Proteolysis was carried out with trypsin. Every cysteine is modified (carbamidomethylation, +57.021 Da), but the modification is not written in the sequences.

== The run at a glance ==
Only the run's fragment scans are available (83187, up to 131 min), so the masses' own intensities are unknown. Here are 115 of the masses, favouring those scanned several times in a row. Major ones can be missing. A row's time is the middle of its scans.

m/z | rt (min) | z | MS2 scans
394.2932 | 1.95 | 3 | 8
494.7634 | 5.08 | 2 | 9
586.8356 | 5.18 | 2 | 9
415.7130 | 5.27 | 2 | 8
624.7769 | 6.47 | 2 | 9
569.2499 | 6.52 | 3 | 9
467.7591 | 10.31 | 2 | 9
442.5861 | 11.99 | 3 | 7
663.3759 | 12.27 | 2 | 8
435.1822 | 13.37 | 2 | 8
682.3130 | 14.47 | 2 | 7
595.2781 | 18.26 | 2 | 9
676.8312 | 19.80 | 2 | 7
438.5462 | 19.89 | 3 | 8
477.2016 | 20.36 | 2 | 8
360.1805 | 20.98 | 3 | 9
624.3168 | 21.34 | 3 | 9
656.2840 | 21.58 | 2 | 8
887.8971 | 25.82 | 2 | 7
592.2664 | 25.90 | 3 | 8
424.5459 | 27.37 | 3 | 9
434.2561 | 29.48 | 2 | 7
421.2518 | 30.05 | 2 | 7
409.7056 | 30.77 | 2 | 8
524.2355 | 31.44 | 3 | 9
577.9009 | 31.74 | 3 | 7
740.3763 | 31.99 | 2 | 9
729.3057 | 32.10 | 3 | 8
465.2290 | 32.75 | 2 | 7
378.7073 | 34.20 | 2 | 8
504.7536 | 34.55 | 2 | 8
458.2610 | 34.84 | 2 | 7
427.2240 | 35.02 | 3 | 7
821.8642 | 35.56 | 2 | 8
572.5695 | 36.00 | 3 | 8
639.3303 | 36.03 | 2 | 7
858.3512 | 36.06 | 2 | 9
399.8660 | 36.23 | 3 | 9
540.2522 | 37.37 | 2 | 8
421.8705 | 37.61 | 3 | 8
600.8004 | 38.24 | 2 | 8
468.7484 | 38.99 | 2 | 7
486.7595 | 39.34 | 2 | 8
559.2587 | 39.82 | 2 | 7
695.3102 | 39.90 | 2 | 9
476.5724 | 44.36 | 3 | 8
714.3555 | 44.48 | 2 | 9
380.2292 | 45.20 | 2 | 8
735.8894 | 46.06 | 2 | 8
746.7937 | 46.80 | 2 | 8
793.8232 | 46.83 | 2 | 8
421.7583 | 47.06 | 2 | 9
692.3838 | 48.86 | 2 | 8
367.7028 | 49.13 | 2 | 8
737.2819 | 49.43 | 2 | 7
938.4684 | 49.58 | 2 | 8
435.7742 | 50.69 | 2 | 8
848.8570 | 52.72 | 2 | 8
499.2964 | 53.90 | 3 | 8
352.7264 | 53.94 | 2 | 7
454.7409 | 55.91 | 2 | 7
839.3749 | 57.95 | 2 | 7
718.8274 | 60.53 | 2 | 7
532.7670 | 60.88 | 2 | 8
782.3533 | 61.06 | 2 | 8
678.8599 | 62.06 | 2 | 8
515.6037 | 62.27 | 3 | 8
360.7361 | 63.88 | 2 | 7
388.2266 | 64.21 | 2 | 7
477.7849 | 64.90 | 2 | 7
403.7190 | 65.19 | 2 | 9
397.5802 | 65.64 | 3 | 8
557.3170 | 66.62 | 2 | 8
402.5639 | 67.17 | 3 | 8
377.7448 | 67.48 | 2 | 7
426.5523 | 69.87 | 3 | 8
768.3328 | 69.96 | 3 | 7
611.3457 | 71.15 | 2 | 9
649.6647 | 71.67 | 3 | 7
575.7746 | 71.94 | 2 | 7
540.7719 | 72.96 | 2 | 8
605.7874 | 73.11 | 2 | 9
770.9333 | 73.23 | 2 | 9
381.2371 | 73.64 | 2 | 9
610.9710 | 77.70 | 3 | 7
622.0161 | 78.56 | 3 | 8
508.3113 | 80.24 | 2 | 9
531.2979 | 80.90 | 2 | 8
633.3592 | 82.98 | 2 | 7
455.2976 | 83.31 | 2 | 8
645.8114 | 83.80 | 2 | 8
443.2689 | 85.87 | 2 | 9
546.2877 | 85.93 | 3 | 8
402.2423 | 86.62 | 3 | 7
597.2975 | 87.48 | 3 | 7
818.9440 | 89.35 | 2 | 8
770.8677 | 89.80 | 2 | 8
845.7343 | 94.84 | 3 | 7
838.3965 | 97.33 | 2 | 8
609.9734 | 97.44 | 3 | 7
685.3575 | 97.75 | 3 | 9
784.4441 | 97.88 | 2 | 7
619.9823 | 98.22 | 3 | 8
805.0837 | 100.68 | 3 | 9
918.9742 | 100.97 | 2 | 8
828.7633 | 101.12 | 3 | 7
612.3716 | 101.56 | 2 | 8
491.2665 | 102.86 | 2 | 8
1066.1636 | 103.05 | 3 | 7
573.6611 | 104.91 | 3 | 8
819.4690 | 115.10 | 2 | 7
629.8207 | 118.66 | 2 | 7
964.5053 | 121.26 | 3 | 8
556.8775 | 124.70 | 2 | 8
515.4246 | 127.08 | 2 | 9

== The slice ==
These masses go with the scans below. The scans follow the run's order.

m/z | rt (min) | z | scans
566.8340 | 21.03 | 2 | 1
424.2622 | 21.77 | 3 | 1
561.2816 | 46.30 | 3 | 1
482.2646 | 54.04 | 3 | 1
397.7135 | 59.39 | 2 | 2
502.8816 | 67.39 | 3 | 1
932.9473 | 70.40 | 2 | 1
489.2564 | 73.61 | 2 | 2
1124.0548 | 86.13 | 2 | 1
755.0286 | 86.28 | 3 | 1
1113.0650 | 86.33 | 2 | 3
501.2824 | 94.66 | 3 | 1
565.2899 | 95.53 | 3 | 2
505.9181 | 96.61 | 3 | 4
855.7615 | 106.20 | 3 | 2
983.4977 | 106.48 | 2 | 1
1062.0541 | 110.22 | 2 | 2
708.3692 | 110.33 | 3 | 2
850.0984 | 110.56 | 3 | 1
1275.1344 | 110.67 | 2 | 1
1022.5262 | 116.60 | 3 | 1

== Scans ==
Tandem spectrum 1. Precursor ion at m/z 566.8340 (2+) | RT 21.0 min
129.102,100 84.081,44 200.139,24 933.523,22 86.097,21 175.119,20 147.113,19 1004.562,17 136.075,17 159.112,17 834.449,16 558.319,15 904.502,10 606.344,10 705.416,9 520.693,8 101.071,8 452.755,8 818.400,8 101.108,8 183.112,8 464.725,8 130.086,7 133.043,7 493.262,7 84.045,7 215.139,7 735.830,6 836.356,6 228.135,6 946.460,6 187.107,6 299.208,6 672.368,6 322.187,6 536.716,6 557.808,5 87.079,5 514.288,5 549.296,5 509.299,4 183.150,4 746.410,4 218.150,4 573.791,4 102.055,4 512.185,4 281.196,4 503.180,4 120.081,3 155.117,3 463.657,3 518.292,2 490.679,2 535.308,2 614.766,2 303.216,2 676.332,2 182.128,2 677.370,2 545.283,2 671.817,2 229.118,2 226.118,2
Peak labels: [(147.113, "y1"), (218.150, "y2"), (493.262, "y5"), (606.344, "y6"), (705.416, "y7"), (834.449, "y8"), (933.523, "y9"), (1004.562, "y10"), (200.139, "b2"), (299.208, "b3"), (129.102, "y1-H2O"), (130.086, "y1-NH3"), (182.128, "b2-H2O"), (183.112, "b2-NH3"), (281.196, "b3-H2O"), (101.108, "a1"), (558.319, "parent-NH3 2+"), (84.045, "imm(E-H2O)"), (84.081, "imm(K-NH3)"), (86.097, "imm(L/I)"), (102.055, "imm(E)")]
Sequences that fit: {"KAVEVITSSAK": 0.99}

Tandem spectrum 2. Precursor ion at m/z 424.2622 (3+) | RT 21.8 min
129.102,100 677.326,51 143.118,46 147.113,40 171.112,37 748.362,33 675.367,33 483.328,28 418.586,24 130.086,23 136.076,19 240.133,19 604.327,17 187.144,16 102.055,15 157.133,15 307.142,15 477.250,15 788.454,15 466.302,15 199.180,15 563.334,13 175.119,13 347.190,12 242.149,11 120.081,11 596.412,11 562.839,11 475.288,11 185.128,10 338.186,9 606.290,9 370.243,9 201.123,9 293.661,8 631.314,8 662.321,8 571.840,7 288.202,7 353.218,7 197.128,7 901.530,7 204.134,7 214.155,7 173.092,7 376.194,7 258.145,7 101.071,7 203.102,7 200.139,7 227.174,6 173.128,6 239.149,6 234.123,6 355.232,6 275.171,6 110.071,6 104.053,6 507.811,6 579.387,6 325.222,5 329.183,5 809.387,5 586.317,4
Peak labels: [(147.113, "y1"), (347.190, "y3"), (475.288, "y4"), (604.327, "y5"), (675.367, "y6"), (338.186, "y6 2+"), (788.454, "y7"), (901.530, "y8"), (507.811, "y9 2+"), (571.840, "y10 2+"), (370.243, "b3"), (483.328, "b4"), (596.412, "b5"), (562.839, "b10 2+"), (129.102, "y1-H2O"), (130.086, "y1-NH3"), (258.145, "y2-H2O"), (329.183, "y3-H2O"), (586.317, "y5-H2O"), (293.661, "y5-H2O 2+"), (563.334, "y10-NH3 2+"), (239.149, "b2-H2O"), (240.133, "b2-NH3"), (120.081, "b2-H2O 2+"), (353.218, "b3-NH3"), (466.302, "b4-NH3"), (579.387, "b5-NH3"), (325.222, "b6-H2O 2+"), (418.586, "parent-NH3 3+"), (355.232, "int(QLL)"), (101.071, "imm(Q)"), (102.055, "imm(E)")]
Sequences that fit: {"KQLLLAEKAEK": 0.99}
Looks chimeric with: VAAEGLCK/2 at m/z 424.22, with b2 171.112, b3 242.149, y2 307.142, y4 477.250, y5 606.290, y6 677.326, y7 748.362

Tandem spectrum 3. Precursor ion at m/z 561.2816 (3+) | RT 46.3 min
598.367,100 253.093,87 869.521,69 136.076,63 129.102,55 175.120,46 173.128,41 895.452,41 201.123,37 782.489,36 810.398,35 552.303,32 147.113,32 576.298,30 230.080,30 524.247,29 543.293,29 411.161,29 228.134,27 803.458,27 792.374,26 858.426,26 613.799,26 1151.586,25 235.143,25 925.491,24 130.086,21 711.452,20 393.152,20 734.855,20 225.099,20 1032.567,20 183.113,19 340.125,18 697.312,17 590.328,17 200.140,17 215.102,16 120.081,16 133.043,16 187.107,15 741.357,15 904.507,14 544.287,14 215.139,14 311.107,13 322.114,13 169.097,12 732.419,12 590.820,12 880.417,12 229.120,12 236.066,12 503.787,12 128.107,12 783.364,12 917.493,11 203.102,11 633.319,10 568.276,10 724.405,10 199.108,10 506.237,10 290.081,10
Peak labels: [(175.120, "y1"), (724.405, "y6"), (613.799, "y10 2+"), (229.120, "b2"), (201.123, "a2"), (136.076, "imm(Y)")]
Sequences that fit: {"LDNIYDSHHEAVLR": 0.90}
Looks chimeric with: DHSAIPVINR/2 at m/z 561.31, with b2 253.093, b3 340.125, b4 411.161, b5 524.247, y5 598.367, y6 711.452, y7 782.489, y8 869.521

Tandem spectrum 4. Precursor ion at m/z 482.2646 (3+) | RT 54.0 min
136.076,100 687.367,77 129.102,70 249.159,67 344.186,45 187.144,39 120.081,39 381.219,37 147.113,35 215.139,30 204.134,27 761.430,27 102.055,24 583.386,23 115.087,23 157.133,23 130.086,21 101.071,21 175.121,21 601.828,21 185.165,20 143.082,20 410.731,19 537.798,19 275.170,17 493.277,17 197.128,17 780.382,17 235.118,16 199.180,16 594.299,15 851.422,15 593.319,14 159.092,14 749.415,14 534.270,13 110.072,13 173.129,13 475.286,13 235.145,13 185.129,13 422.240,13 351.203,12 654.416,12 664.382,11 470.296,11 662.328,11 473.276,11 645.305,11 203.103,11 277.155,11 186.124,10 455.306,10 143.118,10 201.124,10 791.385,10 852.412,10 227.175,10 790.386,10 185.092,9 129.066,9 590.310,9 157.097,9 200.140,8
Peak labels: nothing assigned
Sequences that fit: no confident match

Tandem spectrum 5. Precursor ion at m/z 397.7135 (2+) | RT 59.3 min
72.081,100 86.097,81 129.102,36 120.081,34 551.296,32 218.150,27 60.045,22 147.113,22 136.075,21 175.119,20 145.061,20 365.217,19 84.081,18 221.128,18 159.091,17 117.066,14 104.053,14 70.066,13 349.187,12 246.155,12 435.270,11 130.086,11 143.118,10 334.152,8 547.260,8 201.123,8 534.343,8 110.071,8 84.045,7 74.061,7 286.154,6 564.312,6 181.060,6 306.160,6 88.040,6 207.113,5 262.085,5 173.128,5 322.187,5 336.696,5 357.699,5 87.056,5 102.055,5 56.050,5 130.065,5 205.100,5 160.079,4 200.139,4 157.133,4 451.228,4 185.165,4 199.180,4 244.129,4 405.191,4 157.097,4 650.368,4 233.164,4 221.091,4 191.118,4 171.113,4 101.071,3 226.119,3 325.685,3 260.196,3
Peak labels: [(147.113, "y1"), (218.150, "y2"), (365.217, "y3"), (551.296, "y4"), (650.368, "y5"), (325.685, "y5 2+"), (145.061, "b2"), (244.129, "b3"), (129.102, "y1-H2O"), (130.086, "y1-NH3"), (200.139, "y2-H2O"), (201.123, "y2-NH3"), (226.119, "b3-H2O"), (60.045, "a1"), (117.066, "a2"), (157.097, "int(GV)"), (286.154, "int(VW)"), (306.160, "int(WF-CO)"), (334.152, "int(WF)"), (405.191, "int(WFA)"), (72.081, "imm(V)"), (84.081, "imm(K-NH3)"), (120.081, "imm(F)"), (159.091, "imm(W)")]
Sequences that fit: {"SGVWFAK": 0.98}

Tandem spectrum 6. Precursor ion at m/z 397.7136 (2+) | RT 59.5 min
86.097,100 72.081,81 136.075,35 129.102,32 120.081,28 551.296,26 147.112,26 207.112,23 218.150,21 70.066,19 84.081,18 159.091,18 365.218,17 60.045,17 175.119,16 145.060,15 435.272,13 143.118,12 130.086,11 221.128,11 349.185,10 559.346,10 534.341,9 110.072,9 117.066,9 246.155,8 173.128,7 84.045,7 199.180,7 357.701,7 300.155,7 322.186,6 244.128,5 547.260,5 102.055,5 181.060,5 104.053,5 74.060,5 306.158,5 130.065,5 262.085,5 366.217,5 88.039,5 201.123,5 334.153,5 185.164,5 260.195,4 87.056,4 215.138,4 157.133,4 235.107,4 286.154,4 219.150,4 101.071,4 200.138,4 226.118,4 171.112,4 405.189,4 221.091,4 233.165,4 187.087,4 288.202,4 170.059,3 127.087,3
Same precursor as scan 5 and at about the same time. Recurring here: scan 5's b2, b3, y1, y2, y3 and y4.
Peak labels: [(147.112, "y1"), (218.150, "y2"), (365.218, "y3"), (551.296, "y4"), (145.060, "b2"), (244.128, "b3"), (129.102, "y1-H2O"), (130.086, "y1-NH3"), (200.138, "y2-H2O"), (201.123, "y2-NH3"), (226.118, "b3-H2O"), (60.045, "a1"), (117.066, "a2"), (405.189, "int(WFA)"), (72.081, "imm(V)"), (84.081, "imm(K-NH3)"), (120.081, "imm(F)"), (159.091, "imm(W)")]
Sequences that fit: {"SGVWFAK": 0.98}

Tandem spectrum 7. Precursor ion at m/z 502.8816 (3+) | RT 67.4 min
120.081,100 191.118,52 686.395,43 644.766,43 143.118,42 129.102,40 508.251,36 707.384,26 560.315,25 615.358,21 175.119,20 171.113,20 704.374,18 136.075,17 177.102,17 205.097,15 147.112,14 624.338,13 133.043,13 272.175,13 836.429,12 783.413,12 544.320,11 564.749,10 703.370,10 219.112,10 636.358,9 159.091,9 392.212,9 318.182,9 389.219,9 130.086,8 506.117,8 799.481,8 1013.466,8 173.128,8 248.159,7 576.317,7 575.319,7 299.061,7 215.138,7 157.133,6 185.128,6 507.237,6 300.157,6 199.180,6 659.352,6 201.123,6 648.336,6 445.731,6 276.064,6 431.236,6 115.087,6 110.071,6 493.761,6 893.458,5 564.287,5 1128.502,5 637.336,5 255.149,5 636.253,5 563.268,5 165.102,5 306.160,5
Peak labels: [(175.119, "y1"), (508.251, "y4"), (783.413, "y6"), (392.212, "y6 2+"), (1013.466, "y8"), (507.237, "y8 2+"), (1128.502, "y9"), (564.749, "y9 2+"), (644.766, "y10 2+"), (219.112, "b2"), (636.253, "y10-NH3 2+"), (191.118, "a2"), (506.117, "int(CDDD)"), (120.081, "imm(F)"), (133.043, "imm(C(cam))")]
Sequences that fit: {"AFCDDDFKGFER": 0.99}

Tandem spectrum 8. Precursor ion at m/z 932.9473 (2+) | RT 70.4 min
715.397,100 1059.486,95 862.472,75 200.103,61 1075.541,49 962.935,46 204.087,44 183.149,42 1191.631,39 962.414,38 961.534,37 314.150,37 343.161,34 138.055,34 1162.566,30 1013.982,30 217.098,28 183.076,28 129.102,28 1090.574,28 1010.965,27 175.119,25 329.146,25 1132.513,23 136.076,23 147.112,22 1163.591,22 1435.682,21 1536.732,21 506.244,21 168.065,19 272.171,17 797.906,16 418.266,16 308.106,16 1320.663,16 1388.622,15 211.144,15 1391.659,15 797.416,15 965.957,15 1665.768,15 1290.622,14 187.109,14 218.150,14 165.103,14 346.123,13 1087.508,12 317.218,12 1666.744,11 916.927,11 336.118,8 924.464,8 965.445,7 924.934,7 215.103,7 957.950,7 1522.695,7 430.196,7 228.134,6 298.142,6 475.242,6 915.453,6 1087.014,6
Peak labels: [(147.112, "y1"), (218.150, "y2"), (317.218, "y3"), (418.266, "y4"), (715.397, "y7"), (862.472, "y8"), (961.534, "y9"), (1090.574, "y10"), (1191.631, "y11"), (1320.663, "y12"), (1435.682, "y13"), (1536.732, "y14"), (1665.768, "y15"), (200.103, "b2"), (329.146, "b3"), (430.196, "b4"), (129.102, "y1-H2O"), (183.076, "b2-NH3"), (298.142, "int(PAE)"), (346.123, "int(ETD)")]
Sequences that fit: {"AQETDETEVFPAETVAK": 0.99}

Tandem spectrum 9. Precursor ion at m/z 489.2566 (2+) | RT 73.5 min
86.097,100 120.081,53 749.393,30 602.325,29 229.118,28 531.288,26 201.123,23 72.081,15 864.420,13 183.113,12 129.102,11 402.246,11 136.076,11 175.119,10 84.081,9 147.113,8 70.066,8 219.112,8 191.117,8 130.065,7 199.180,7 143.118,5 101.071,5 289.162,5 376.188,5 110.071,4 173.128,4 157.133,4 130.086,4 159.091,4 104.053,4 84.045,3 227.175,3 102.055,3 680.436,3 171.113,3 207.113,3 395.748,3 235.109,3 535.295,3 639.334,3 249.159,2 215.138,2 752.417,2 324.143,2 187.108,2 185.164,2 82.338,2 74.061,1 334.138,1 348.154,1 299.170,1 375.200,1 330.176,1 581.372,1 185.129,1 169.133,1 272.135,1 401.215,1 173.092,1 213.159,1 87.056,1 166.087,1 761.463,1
Peak labels: [(175.119, "y1"), (289.162, "y2"), (402.246, "y3"), (531.288, "y4"), (602.325, "y5"), (749.393, "y6"), (375.200, "y6 2+"), (864.420, "y7"), (229.118, "b2"), (376.188, "b3"), (272.135, "y2-NH3"), (201.123, "a2"), (191.117, "int(FA-CO)"), (219.112, "int(FA)"), (334.138, "int(DFA)"), (348.154, "int(FAE)"), (84.045, "imm(E-H2O)"), (86.097, "imm(L/I)"), (87.056, "imm(N)"), (102.055, "imm(E)"), (120.081, "imm(F)")]
Sequences that fit: {"LDFAELNR": 0.99}

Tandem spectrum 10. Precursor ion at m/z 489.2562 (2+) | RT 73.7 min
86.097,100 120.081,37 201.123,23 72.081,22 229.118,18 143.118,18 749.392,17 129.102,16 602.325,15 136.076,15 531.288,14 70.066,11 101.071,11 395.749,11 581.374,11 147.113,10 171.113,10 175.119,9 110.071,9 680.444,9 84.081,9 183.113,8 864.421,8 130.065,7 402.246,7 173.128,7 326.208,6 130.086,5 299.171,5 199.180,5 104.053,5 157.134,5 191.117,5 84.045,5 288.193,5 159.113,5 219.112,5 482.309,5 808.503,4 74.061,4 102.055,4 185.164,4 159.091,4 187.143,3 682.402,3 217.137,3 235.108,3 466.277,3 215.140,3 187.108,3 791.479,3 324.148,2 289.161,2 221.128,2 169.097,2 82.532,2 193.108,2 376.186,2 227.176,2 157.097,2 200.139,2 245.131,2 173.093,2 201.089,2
The same precursor as scan 9 and at about the same time. Shared peaks include that scan's b3, y1, y2, y3, y4, y5, y6 and y7.
Peak labels: [(175.119, "y1"), (289.161, "y2"), (402.246, "y3"), (531.288, "y4"), (602.325, "y5"), (749.392, "y6"), (864.421, "y7"), (229.118, "b2"), (376.186, "b3"), (201.123, "a2"), (173.093, "int(AE-CO)"), (191.117, "int(FA-CO)"), (201.089, "int(AE)"), (219.112, "int(FA)"), (84.045, "imm(E-H2O)"), (86.097, "imm(L/I)"), (102.055, "imm(E)"), (120.081, "imm(F)")]
Sequences that fit: {"LDFAELNR": 0.99}

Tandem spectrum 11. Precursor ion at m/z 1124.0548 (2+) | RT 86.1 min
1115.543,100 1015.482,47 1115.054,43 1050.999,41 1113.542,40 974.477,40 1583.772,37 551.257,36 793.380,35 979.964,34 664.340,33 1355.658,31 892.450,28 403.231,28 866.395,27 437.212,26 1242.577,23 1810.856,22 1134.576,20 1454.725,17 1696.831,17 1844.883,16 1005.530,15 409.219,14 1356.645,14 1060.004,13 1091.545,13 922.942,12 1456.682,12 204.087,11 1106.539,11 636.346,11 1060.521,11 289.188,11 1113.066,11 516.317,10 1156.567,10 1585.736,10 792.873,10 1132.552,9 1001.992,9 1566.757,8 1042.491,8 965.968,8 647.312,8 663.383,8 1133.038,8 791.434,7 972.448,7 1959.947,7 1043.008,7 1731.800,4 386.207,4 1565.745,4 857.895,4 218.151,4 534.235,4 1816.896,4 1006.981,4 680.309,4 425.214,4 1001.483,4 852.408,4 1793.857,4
Peak labels: [(218.151, "y2"), (289.188, "y3"), (403.231, "y4"), (516.317, "y5"), (663.383, "y6"), (791.434, "y7"), (1113.542, "y10"), (1242.577, "y11"), (1355.658, "y12"), (1454.725, "y13"), (1583.772, "y14"), (1696.831, "y15"), (974.477, "y17 2+"), (437.212, "b4"), (551.257, "b5"), (664.340, "b6"), (793.380, "b7"), (892.450, "b8"), (1005.530, "b9"), (1134.576, "b10"), (1456.682, "b13"), (792.873, "b14 2+"), (1731.800, "b15"), (866.395, "b15 2+"), (1844.883, "b16"), (922.942, "b16 2+"), (979.964, "b17 2+"), (1015.482, "b18 2+"), (1050.999, "b19 2+"), (386.207, "y4-NH3"), (1565.745, "y14-H2O"), (1566.757, "y14-NH3"), (1793.857, "y16-NH3"), (965.968, "y17-NH3 2+"), (534.235, "b5-NH3"), (647.312, "b6-NH3"), (857.895, "b15-NH3 2+"), (1006.981, "b18-NH3 2+"), (1042.491, "b19-NH3 2+"), (409.219, "a4"), (636.346, "a6"), (1115.054, "parent-H2O 2+"), (1115.543, "parent-NH3 2+")]
Sequences that fit: {"LGEHNIEVLEGNEQFINAAK and a sodium ion in place of a proton (+21.982 Da), position not fixed by the fragments": 0.90}

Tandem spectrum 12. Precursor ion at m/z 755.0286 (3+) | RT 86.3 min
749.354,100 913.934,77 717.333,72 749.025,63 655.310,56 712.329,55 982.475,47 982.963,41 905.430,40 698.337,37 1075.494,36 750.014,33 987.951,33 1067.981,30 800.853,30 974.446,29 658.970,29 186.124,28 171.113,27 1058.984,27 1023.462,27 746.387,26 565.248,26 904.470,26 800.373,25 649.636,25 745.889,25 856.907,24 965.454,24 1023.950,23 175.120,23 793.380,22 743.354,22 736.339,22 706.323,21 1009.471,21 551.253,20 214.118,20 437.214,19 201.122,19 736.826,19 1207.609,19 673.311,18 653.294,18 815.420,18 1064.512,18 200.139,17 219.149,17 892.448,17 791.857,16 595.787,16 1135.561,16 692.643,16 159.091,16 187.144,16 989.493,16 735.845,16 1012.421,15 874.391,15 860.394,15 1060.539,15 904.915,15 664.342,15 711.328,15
Against scan 11, the neutral mass is about 15.97 Da heavier. Shared peaks include scan 11's b4, b5, b6, b7 and b8. Moved by the same mass, divided by the ion's charge: that scan's b14 2+ to 800.853, b15 2+ to 874.391, b17 2+ to 987.951, b18 2+ to 1023.462, b19 2+ to 1058.984.
Peak labels: [(735.845, "y13 2+"), (800.373, "y14 2+"), (856.907, "y15 2+"), (913.934, "y16 2+"), (982.475, "y17 2+"), (655.310, "y17 3+"), (1075.494, "y19 2+"), (717.333, "y19 3+"), (171.113, "b2"), (437.214, "b4"), (551.253, "b5"), (664.342, "b6"), (793.380, "b7"), (892.448, "b8"), (736.826, "b13 2+"), (800.853, "b14 2+"), (874.391, "b15 2+"), (987.951, "b17 2+"), (1023.462, "b18 2+"), (1058.984, "b19 2+"), (200.139, "y2-H2O"), (201.122, "y2-NH3"), (904.915, "y16-H2O 2+"), (905.430, "y16-NH3 2+"), (791.857, "b14-H2O 2+"), (749.025, "parent-H2O 3+"), (749.354, "parent-NH3 3+")]
Sequences that fit: {"LGEHNIEVLEGNEQFINAAK, carrying a calcium ion in place of two protons (+37.947 Da) at an undetermined site": 0.90}

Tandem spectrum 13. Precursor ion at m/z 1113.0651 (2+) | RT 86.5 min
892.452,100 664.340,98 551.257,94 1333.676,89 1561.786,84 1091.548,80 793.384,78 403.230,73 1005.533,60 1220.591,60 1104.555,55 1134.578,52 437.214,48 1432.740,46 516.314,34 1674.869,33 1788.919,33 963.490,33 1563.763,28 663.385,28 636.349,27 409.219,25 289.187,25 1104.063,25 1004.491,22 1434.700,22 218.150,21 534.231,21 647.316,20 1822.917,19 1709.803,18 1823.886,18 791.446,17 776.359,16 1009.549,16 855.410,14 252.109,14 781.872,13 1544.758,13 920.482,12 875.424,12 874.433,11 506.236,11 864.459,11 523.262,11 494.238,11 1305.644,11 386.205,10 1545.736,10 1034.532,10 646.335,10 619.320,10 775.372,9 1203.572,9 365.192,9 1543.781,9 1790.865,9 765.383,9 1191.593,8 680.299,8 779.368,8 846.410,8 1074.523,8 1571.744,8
Relative to scan 11, this peptide measures about 21.98 Da lighter. The peaks in common include scan 11's b9, b10, y2, y3, y4, y5, y6 and y7. Moved by the same mass, divided by the ion's charge: scan 11's b14 2+ to 781.872, b15 to 1709.803, b15 2+ to 855.410, b18 2+ to 1004.491, y10 to 1091.548.
Peak labels: [(218.150, "y2"), (289.187, "y3"), (403.230, "y4"), (516.314, "y5"), (663.385, "y6"), (791.446, "y7"), (920.482, "y8"), (1034.532, "y9"), (1091.548, "y10"), (1220.591, "y11"), (1333.676, "y12"), (1432.740, "y13"), (1561.786, "y14"), (1674.869, "y15"), (1788.919, "y16"), (963.490, "y17 2+"), (437.214, "b4"), (551.257, "b5"), (664.340, "b6"), (793.384, "b7"), (892.452, "b8"), (1005.533, "b9"), (1134.578, "b10"), (1191.593, "b11"), (1305.644, "b12"), (781.872, "b14 2+"), (1709.803, "b15"), (855.410, "b15 2+"), (1004.491, "b18 2+"), (386.205, "y4-NH3"), (1074.523, "y10-NH3"), (1203.572, "y11-NH3"), (1543.781, "y14-H2O"), (534.231, "b5-NH3"), (646.335, "b6-H2O"), (647.316, "b6-NH3"), (775.372, "b7-H2O"), (776.359, "b7-NH3"), (874.433, "b8-H2O"), (875.424, "b8-NH3"), (846.410, "b15-H2O 2+"), (409.219, "a4"), (523.262, "a5"), (636.349, "a6"), (864.459, "a8"), (1104.063, "parent-H2O 2+"), (1104.555, "parent-NH3 2+"), (252.109, "int(HN)"), (365.192, "int(HNI)"), (494.238, "int(EHNI)")]
Sequences that fit: {"LGEHNIEVLEGNEQFINAAK": 0.99}

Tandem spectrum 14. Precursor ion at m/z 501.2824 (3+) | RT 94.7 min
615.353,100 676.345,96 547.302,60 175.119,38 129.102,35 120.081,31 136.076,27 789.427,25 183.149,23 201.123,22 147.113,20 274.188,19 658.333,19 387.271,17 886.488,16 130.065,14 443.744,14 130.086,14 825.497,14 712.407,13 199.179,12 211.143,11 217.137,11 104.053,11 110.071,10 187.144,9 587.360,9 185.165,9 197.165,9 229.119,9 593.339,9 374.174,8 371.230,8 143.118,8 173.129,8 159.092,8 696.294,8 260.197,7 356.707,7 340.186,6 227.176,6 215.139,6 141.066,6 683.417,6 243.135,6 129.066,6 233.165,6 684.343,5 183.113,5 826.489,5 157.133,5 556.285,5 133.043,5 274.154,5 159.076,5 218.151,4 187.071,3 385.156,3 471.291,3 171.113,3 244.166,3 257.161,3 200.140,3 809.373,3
Peak labels: [(175.119, "y1"), (274.188, "y2"), (387.271, "y3"), (547.302, "y4"), (274.154, "y4 2+"), (676.345, "y5"), (789.427, "y6"), (886.488, "y7"), (443.744, "y7 2+"), (371.230, "b3"), (615.353, "b5"), (712.407, "b6"), (356.707, "b6 2+"), (825.497, "b7"), (257.161, "y2-NH3"), (658.333, "y5-H2O"), (587.360, "a5"), (183.149, "int(LP-CO)"), (211.143, "int(LP)"), (215.139, "int(LE-CO)"), (243.135, "int(LE)"), (340.186, "int(PIE)"), (374.174, "int(LEM)"), (104.053, "imm(M)"), (133.043, "imm(C(cam))")]
Sequences that fit: {"KLEMLPIECIVR isolated at M+1": 0.90}

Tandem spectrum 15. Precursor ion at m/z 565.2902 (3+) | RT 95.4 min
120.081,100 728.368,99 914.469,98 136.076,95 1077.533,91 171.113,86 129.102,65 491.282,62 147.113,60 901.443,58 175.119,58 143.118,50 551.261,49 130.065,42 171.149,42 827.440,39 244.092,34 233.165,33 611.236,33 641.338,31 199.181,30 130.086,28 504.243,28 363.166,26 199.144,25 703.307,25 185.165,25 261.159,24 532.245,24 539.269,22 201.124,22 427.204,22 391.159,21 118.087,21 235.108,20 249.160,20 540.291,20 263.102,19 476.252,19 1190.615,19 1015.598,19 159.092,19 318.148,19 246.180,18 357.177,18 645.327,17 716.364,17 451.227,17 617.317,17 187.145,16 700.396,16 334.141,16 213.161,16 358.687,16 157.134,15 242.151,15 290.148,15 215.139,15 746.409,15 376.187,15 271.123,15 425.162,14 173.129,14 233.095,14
Peak labels: [(175.119, "y1"), (290.148, "y2"), (427.204, "y3"), (540.291, "y4"), (641.338, "y5"), (728.368, "y6"), (827.440, "y7"), (914.469, "y8"), (1077.533, "y9"), (539.269, "y9 2+"), (1190.615, "y10"), (171.113, "b2"), (242.151, "b3"), (357.177, "b4"), (504.243, "b5"), (143.118, "a2"), (476.252, "a5"), (187.145, "int(TL-CO)"), (215.139, "int(TL)"), (233.165, "int(FL-CO)"), (235.108, "int(DF-CO)"), (244.092, "int(GAD)"), (261.159, "int(FL)"), (263.102, "int(DF)"), (334.141, "int(ADF)"), (376.187, "int(DFL)"), (391.159, "int(GADF)"), (120.081, "imm(F)"), (136.076, "imm(Y)")]
Sequences that fit: {"IGADFLYSVSTLHDR": 0.99}

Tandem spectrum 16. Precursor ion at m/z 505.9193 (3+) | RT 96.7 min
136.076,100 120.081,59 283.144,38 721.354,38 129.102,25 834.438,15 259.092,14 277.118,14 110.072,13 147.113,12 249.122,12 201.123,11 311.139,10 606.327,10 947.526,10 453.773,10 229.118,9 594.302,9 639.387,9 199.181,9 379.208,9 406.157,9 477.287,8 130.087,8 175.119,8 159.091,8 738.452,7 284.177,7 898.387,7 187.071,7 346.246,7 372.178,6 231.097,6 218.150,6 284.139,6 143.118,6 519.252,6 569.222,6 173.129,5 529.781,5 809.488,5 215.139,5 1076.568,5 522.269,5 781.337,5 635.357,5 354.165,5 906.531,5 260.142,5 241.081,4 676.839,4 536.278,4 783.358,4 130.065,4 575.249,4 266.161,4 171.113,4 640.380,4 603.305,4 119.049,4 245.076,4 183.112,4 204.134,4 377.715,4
Peak labels: [(147.113, "y1"), (218.150, "y2"), (346.246, "y3"), (477.287, "y4"), (606.327, "y5"), (721.354, "y6"), (834.438, "y7"), (947.526, "y8"), (1076.568, "y9"), (603.305, "y10 2+"), (676.839, "y11 2+"), (311.139, "b2"), (569.222, "b4"), (129.102, "y1-H2O"), (130.087, "y1-NH3"), (201.123, "y2-NH3"), (529.781, "y9-H2O 2+"), (594.302, "y10-H2O 2+"), (283.144, "a2"), (229.118, "int(ID)"), (231.097, "int(EE-CO)"), (241.081, "int(EE-H2O)"), (245.076, "int(DE)"), (249.122, "int(FE-CO)"), (259.092, "int(EE)"), (260.142, "int(MK)"), (277.118, "int(FE)"), (354.165, "int(EEL-H2O)"), (372.178, "int(EEL)"), (406.157, "int(FEE)"), (120.081, "imm(F)"), (136.076, "imm(Y)")]
Sequences that fit: {"YFEELIDEMKAK": 0.99}

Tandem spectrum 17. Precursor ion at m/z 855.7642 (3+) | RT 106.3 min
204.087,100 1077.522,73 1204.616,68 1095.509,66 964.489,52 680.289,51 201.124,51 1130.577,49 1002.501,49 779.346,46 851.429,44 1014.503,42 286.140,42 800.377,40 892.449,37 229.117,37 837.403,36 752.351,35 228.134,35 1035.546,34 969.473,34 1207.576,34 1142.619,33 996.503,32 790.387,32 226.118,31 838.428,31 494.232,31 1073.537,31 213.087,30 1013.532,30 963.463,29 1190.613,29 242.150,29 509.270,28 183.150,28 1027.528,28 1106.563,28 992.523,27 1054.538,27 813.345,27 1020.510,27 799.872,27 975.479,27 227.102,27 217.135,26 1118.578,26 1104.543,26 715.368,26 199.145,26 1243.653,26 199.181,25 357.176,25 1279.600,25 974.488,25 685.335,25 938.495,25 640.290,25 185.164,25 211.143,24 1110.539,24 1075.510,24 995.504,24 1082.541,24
Peak labels: [(494.232, "y4"), (680.289, "y6"), (779.346, "y7"), (892.449, "y8"), (1020.510, "y9"), (1077.522, "y10"), (242.150, "b2"), (715.368, "y7-CH4SO"), (1002.501, "y9-H2O"), (1013.532, "y10-CH4SO"), (752.351, "y14-H2O 2+"), (509.270, "b5-NH3"), (938.495, "b10-NH3")]
Sequences that fit: {"QIANVASISASDETVGQLVADAM[+15.9949]EK isolated at M+2": 0.85, "other": 0.15}

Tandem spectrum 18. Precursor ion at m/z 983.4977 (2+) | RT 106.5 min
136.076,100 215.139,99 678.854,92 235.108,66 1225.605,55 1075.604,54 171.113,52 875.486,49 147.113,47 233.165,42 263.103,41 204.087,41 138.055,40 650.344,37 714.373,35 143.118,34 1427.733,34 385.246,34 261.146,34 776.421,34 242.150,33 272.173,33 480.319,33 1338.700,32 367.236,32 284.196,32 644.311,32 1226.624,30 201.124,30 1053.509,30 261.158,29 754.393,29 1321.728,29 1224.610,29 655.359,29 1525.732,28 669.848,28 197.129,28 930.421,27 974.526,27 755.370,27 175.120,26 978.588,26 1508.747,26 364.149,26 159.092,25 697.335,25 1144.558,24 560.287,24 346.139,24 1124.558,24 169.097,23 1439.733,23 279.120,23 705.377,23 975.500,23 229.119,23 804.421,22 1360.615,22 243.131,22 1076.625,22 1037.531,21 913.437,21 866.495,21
Peak labels: [(261.146, "y2"), (1224.610, "y12"), (171.113, "b2"), (284.196, "b3"), (385.246, "b4"), (650.344, "b13 2+"), (678.854, "b14 2+"), (1427.733, "b15"), (714.373, "b15 2+"), (243.131, "y2-H2O"), (367.236, "b4-H2O"), (480.319, "b5-H2O"), (1338.700, "b14-H2O"), (669.848, "b14-H2O 2+"), (705.377, "b15-H2O 2+"), (143.118, "a2")]
Sequences that fit: {"AVLTIDEKGTEAAGAMFLE": 0.90}

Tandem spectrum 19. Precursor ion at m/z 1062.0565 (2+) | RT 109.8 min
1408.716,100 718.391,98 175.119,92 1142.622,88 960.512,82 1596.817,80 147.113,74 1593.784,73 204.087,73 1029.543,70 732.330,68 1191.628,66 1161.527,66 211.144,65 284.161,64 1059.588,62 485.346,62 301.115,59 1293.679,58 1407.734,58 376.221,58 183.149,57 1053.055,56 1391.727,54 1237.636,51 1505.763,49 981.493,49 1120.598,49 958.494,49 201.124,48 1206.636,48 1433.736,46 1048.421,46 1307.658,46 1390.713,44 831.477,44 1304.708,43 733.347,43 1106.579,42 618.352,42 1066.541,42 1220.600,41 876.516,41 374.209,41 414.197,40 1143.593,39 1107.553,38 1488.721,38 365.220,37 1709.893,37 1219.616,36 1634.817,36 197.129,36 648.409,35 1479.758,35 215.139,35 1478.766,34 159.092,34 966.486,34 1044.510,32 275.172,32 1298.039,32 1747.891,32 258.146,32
Peak labels: [(147.113, "y1"), (275.172, "y2"), (376.221, "y3"), (618.352, "y5"), (981.493, "y8"), (732.330, "b6"), (958.494, "b8"), (1029.543, "b9"), (1142.622, "b10"), (1390.713, "b12"), (1505.763, "b13"), (1634.817, "b14"), (1747.891, "b15"), (258.146, "y2-NH3"), (1488.721, "b13-NH3"), (1053.055, "parent-H2O 2+"), (1391.727, "b12 isotope")]
Sequences that fit: {"YRPEADILAITFDELTQK": 0.99}

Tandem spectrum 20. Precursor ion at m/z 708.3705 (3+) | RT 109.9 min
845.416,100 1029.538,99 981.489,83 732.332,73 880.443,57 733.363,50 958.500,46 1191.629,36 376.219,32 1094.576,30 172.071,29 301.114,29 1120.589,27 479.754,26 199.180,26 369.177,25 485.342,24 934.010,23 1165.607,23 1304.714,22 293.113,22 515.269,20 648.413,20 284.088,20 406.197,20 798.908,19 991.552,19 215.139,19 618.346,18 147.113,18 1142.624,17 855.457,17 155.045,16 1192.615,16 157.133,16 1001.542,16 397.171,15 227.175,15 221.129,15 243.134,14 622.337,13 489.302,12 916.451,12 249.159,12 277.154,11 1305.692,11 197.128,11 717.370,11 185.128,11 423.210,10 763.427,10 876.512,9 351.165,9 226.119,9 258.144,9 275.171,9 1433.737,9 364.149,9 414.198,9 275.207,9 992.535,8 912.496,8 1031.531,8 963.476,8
The same neutral mass as scan 19, at another charge and at about the same time. The peaks in common include that scan's b8, b9, b10, y1, y2, y3, y5 and y8.
Peak labels: [(147.113, "y1"), (275.171, "y2"), (376.219, "y3"), (489.302, "y4"), (618.346, "y5"), (880.443, "y7"), (981.489, "y8"), (1094.576, "y9"), (1165.607, "y10"), (732.332, "b6"), (845.416, "b7"), (423.210, "b7 2+"), (958.500, "b8"), (479.754, "b8 2+"), (1029.538, "b9"), (515.269, "b9 2+"), (1142.624, "b10"), (622.337, "b11 2+"), (258.144, "y2-NH3"), (963.476, "y8-H2O"), (916.451, "b16-NH3 2+"), (1001.542, "a9"), (157.133, "int(LA-CO)"), (185.128, "int(LA)"), (197.128, "int(IT-H2O)"), (199.180, "int(IL-CO)"), (215.139, "int(IT)"), (227.175, "int(IL)"), (243.134, "int(EL)"), (364.149, "int(TFD)")]
Sequences that fit: {"YRPEADILAITFDELTQK": 0.99}

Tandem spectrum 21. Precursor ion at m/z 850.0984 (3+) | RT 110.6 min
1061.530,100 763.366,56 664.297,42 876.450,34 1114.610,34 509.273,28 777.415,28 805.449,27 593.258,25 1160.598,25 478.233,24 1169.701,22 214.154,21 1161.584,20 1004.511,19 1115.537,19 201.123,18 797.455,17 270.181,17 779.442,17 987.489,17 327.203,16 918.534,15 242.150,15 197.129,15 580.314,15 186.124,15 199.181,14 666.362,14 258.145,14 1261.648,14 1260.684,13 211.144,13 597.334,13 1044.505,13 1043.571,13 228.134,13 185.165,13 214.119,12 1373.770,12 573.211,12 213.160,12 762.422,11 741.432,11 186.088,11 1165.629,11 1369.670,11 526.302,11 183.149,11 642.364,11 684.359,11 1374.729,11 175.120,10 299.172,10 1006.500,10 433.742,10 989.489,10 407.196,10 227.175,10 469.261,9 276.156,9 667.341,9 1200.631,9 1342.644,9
Peak labels: [(276.156, "y2"), (407.196, "y3"), (478.233, "y4"), (593.258, "y5"), (664.297, "y6"), (763.366, "y7"), (876.450, "y8"), (1004.511, "y9"), (1061.530, "y10"), (1160.598, "y11"), (1261.648, "y12"), (242.150, "b2"), (526.302, "b5"), (597.334, "b6"), (797.455, "b8"), (258.145, "y2-H2O"), (987.489, "y9-NH3"), (1044.505, "y10-NH3"), (509.273, "b5-NH3"), (580.314, "b6-NH3"), (666.362, "b7-H2O"), (667.341, "b7-NH3"), (779.442, "b8-H2O"), (1369.670, "b14-H2O"), (214.154, "a2"), (185.165, "int(LV-CO)"), (186.088, "int(AN)"), (186.124, "int(NV-CO)"), (201.123, "int(SI)"), (213.160, "int(LV)"), (214.119, "int(NV)"), (299.172, "int(IAN)")]
Sequences that fit: {"QIANVASISASDETVGQLVADAMEK isolated at M+1": 0.99}

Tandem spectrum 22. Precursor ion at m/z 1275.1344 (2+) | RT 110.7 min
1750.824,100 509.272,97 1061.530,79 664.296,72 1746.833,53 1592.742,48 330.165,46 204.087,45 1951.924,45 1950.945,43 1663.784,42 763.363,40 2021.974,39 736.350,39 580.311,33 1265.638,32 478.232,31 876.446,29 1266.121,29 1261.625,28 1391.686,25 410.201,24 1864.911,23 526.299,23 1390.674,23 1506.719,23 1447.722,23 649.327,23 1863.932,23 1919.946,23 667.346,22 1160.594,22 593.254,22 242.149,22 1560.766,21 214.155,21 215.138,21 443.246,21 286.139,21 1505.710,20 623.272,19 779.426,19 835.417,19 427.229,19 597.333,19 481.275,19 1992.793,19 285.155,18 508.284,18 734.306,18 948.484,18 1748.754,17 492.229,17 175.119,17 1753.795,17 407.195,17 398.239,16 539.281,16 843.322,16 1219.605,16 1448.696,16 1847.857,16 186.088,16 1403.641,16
Peak labels: [(407.195, "y3"), (478.232, "y4"), (593.254, "y5"), (664.296, "y6"), (763.363, "y7"), (876.446, "y8"), (1061.530, "y10"), (1160.594, "y11"), (1390.674, "y13"), (1505.710, "y14"), (1592.742, "y15"), (1663.784, "y16"), (1750.824, "y17"), (1950.945, "y19"), (2021.974, "y20"), (242.149, "b2"), (427.229, "b4"), (526.299, "b5"), (597.333, "b6"), (410.201, "b4-NH3"), (508.284, "b5-H2O"), (509.272, "b5-NH3"), (580.311, "b6-NH3"), (667.346, "b7-NH3"), (214.155, "a2"), (186.088, "int(AN)"), (285.155, "int(ANV)"), (286.139, "int(VAD)"), (330.165, "int(ETV)"), (398.239, "int(IANV)"), (1391.686, "y13 isotope"), (1506.719, "y14 isotope")]
Sequences that fit: {"QIANVASISASDETVGQLVADAMEK isolated at M+2": 0.99}

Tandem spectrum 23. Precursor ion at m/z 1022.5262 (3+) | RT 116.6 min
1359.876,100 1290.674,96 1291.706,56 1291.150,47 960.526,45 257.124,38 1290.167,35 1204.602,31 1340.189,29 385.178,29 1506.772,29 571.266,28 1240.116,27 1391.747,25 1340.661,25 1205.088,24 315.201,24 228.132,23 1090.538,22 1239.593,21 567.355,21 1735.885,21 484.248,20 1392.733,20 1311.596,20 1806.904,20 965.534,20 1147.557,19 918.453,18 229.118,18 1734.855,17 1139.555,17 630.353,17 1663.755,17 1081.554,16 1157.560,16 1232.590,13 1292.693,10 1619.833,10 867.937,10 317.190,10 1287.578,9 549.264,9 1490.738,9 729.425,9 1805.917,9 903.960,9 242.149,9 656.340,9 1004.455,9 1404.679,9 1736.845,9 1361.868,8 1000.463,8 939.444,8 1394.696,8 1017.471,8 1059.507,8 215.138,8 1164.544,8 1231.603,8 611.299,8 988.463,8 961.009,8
Peak labels: [(317.190, "y3"), (630.353, "y6"), (729.425, "y7"), (965.534, "y9"), (1391.747, "y13"), (1506.772, "y14"), (1619.833, "y15"), (1734.855, "y16"), (867.937, "y16 2+"), (1805.917, "y17"), (1147.557, "y21 2+"), (1290.167, "y24 2+"), (257.124, "b3"), (385.178, "b4"), (484.248, "b5"), (656.340, "b7"), (1081.554, "y20-NH3 2+"), (1394.696, "y26-H2O 2+"), (1239.593, "b12-H2O"), (1311.596, "b13-NH3"), (1290.674, "y24 2+ isotope")]
Sequences that fit: {"NAAQVTALDEMLADLDTPLDHVVALEAAR isolated at M+3": 0.90}

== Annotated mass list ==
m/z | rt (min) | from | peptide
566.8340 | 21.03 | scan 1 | KAVEVITSSAK
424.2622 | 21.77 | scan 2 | KQLLLAEKAEK
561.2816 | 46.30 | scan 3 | LDNIYDSHHEAVLR
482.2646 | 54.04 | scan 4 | unknown
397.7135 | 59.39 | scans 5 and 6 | SGVWFAK
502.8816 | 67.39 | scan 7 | AFCDDDFKGFER
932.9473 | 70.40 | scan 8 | AQETDETEVFPAETVAK
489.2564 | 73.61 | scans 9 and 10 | LDFAELNR
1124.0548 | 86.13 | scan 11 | LGEHNIEVLEGNEQFINAAK plus a sodium ion in place of a proton (+21.982 Da), site not determined
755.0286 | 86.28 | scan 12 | LGEHNIEVLEGNEQFINAAK plus a calcium ion in place of two protons (+37.947 Da), site not determined
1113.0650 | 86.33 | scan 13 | LGEHNIEVLEGNEQFINAAK
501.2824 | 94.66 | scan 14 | KLEMLPIECIVR isolated at M+1
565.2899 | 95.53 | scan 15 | IGADFLYSVSTLHDR
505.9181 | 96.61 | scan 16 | YFEELIDEMKAK
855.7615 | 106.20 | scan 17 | QIANVASISASDETVGQLVADAM[+15.9949]EK isolated at M+2
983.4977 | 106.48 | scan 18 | AVLTIDEKGTEAAGAMFLE
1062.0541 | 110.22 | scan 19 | YRPEADILAITFDELTQK
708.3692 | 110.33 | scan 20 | YRPEADILAITFDELTQK
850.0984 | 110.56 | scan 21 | QIANVASISASDETVGQLVADAMEK isolated at M+1
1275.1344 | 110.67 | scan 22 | QIANVASISASDETVGQLVADAMEK isolated at M+2
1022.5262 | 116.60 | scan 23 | NAAQVTALDEMLADLDTPLDHVVALEAAR isolated at M+3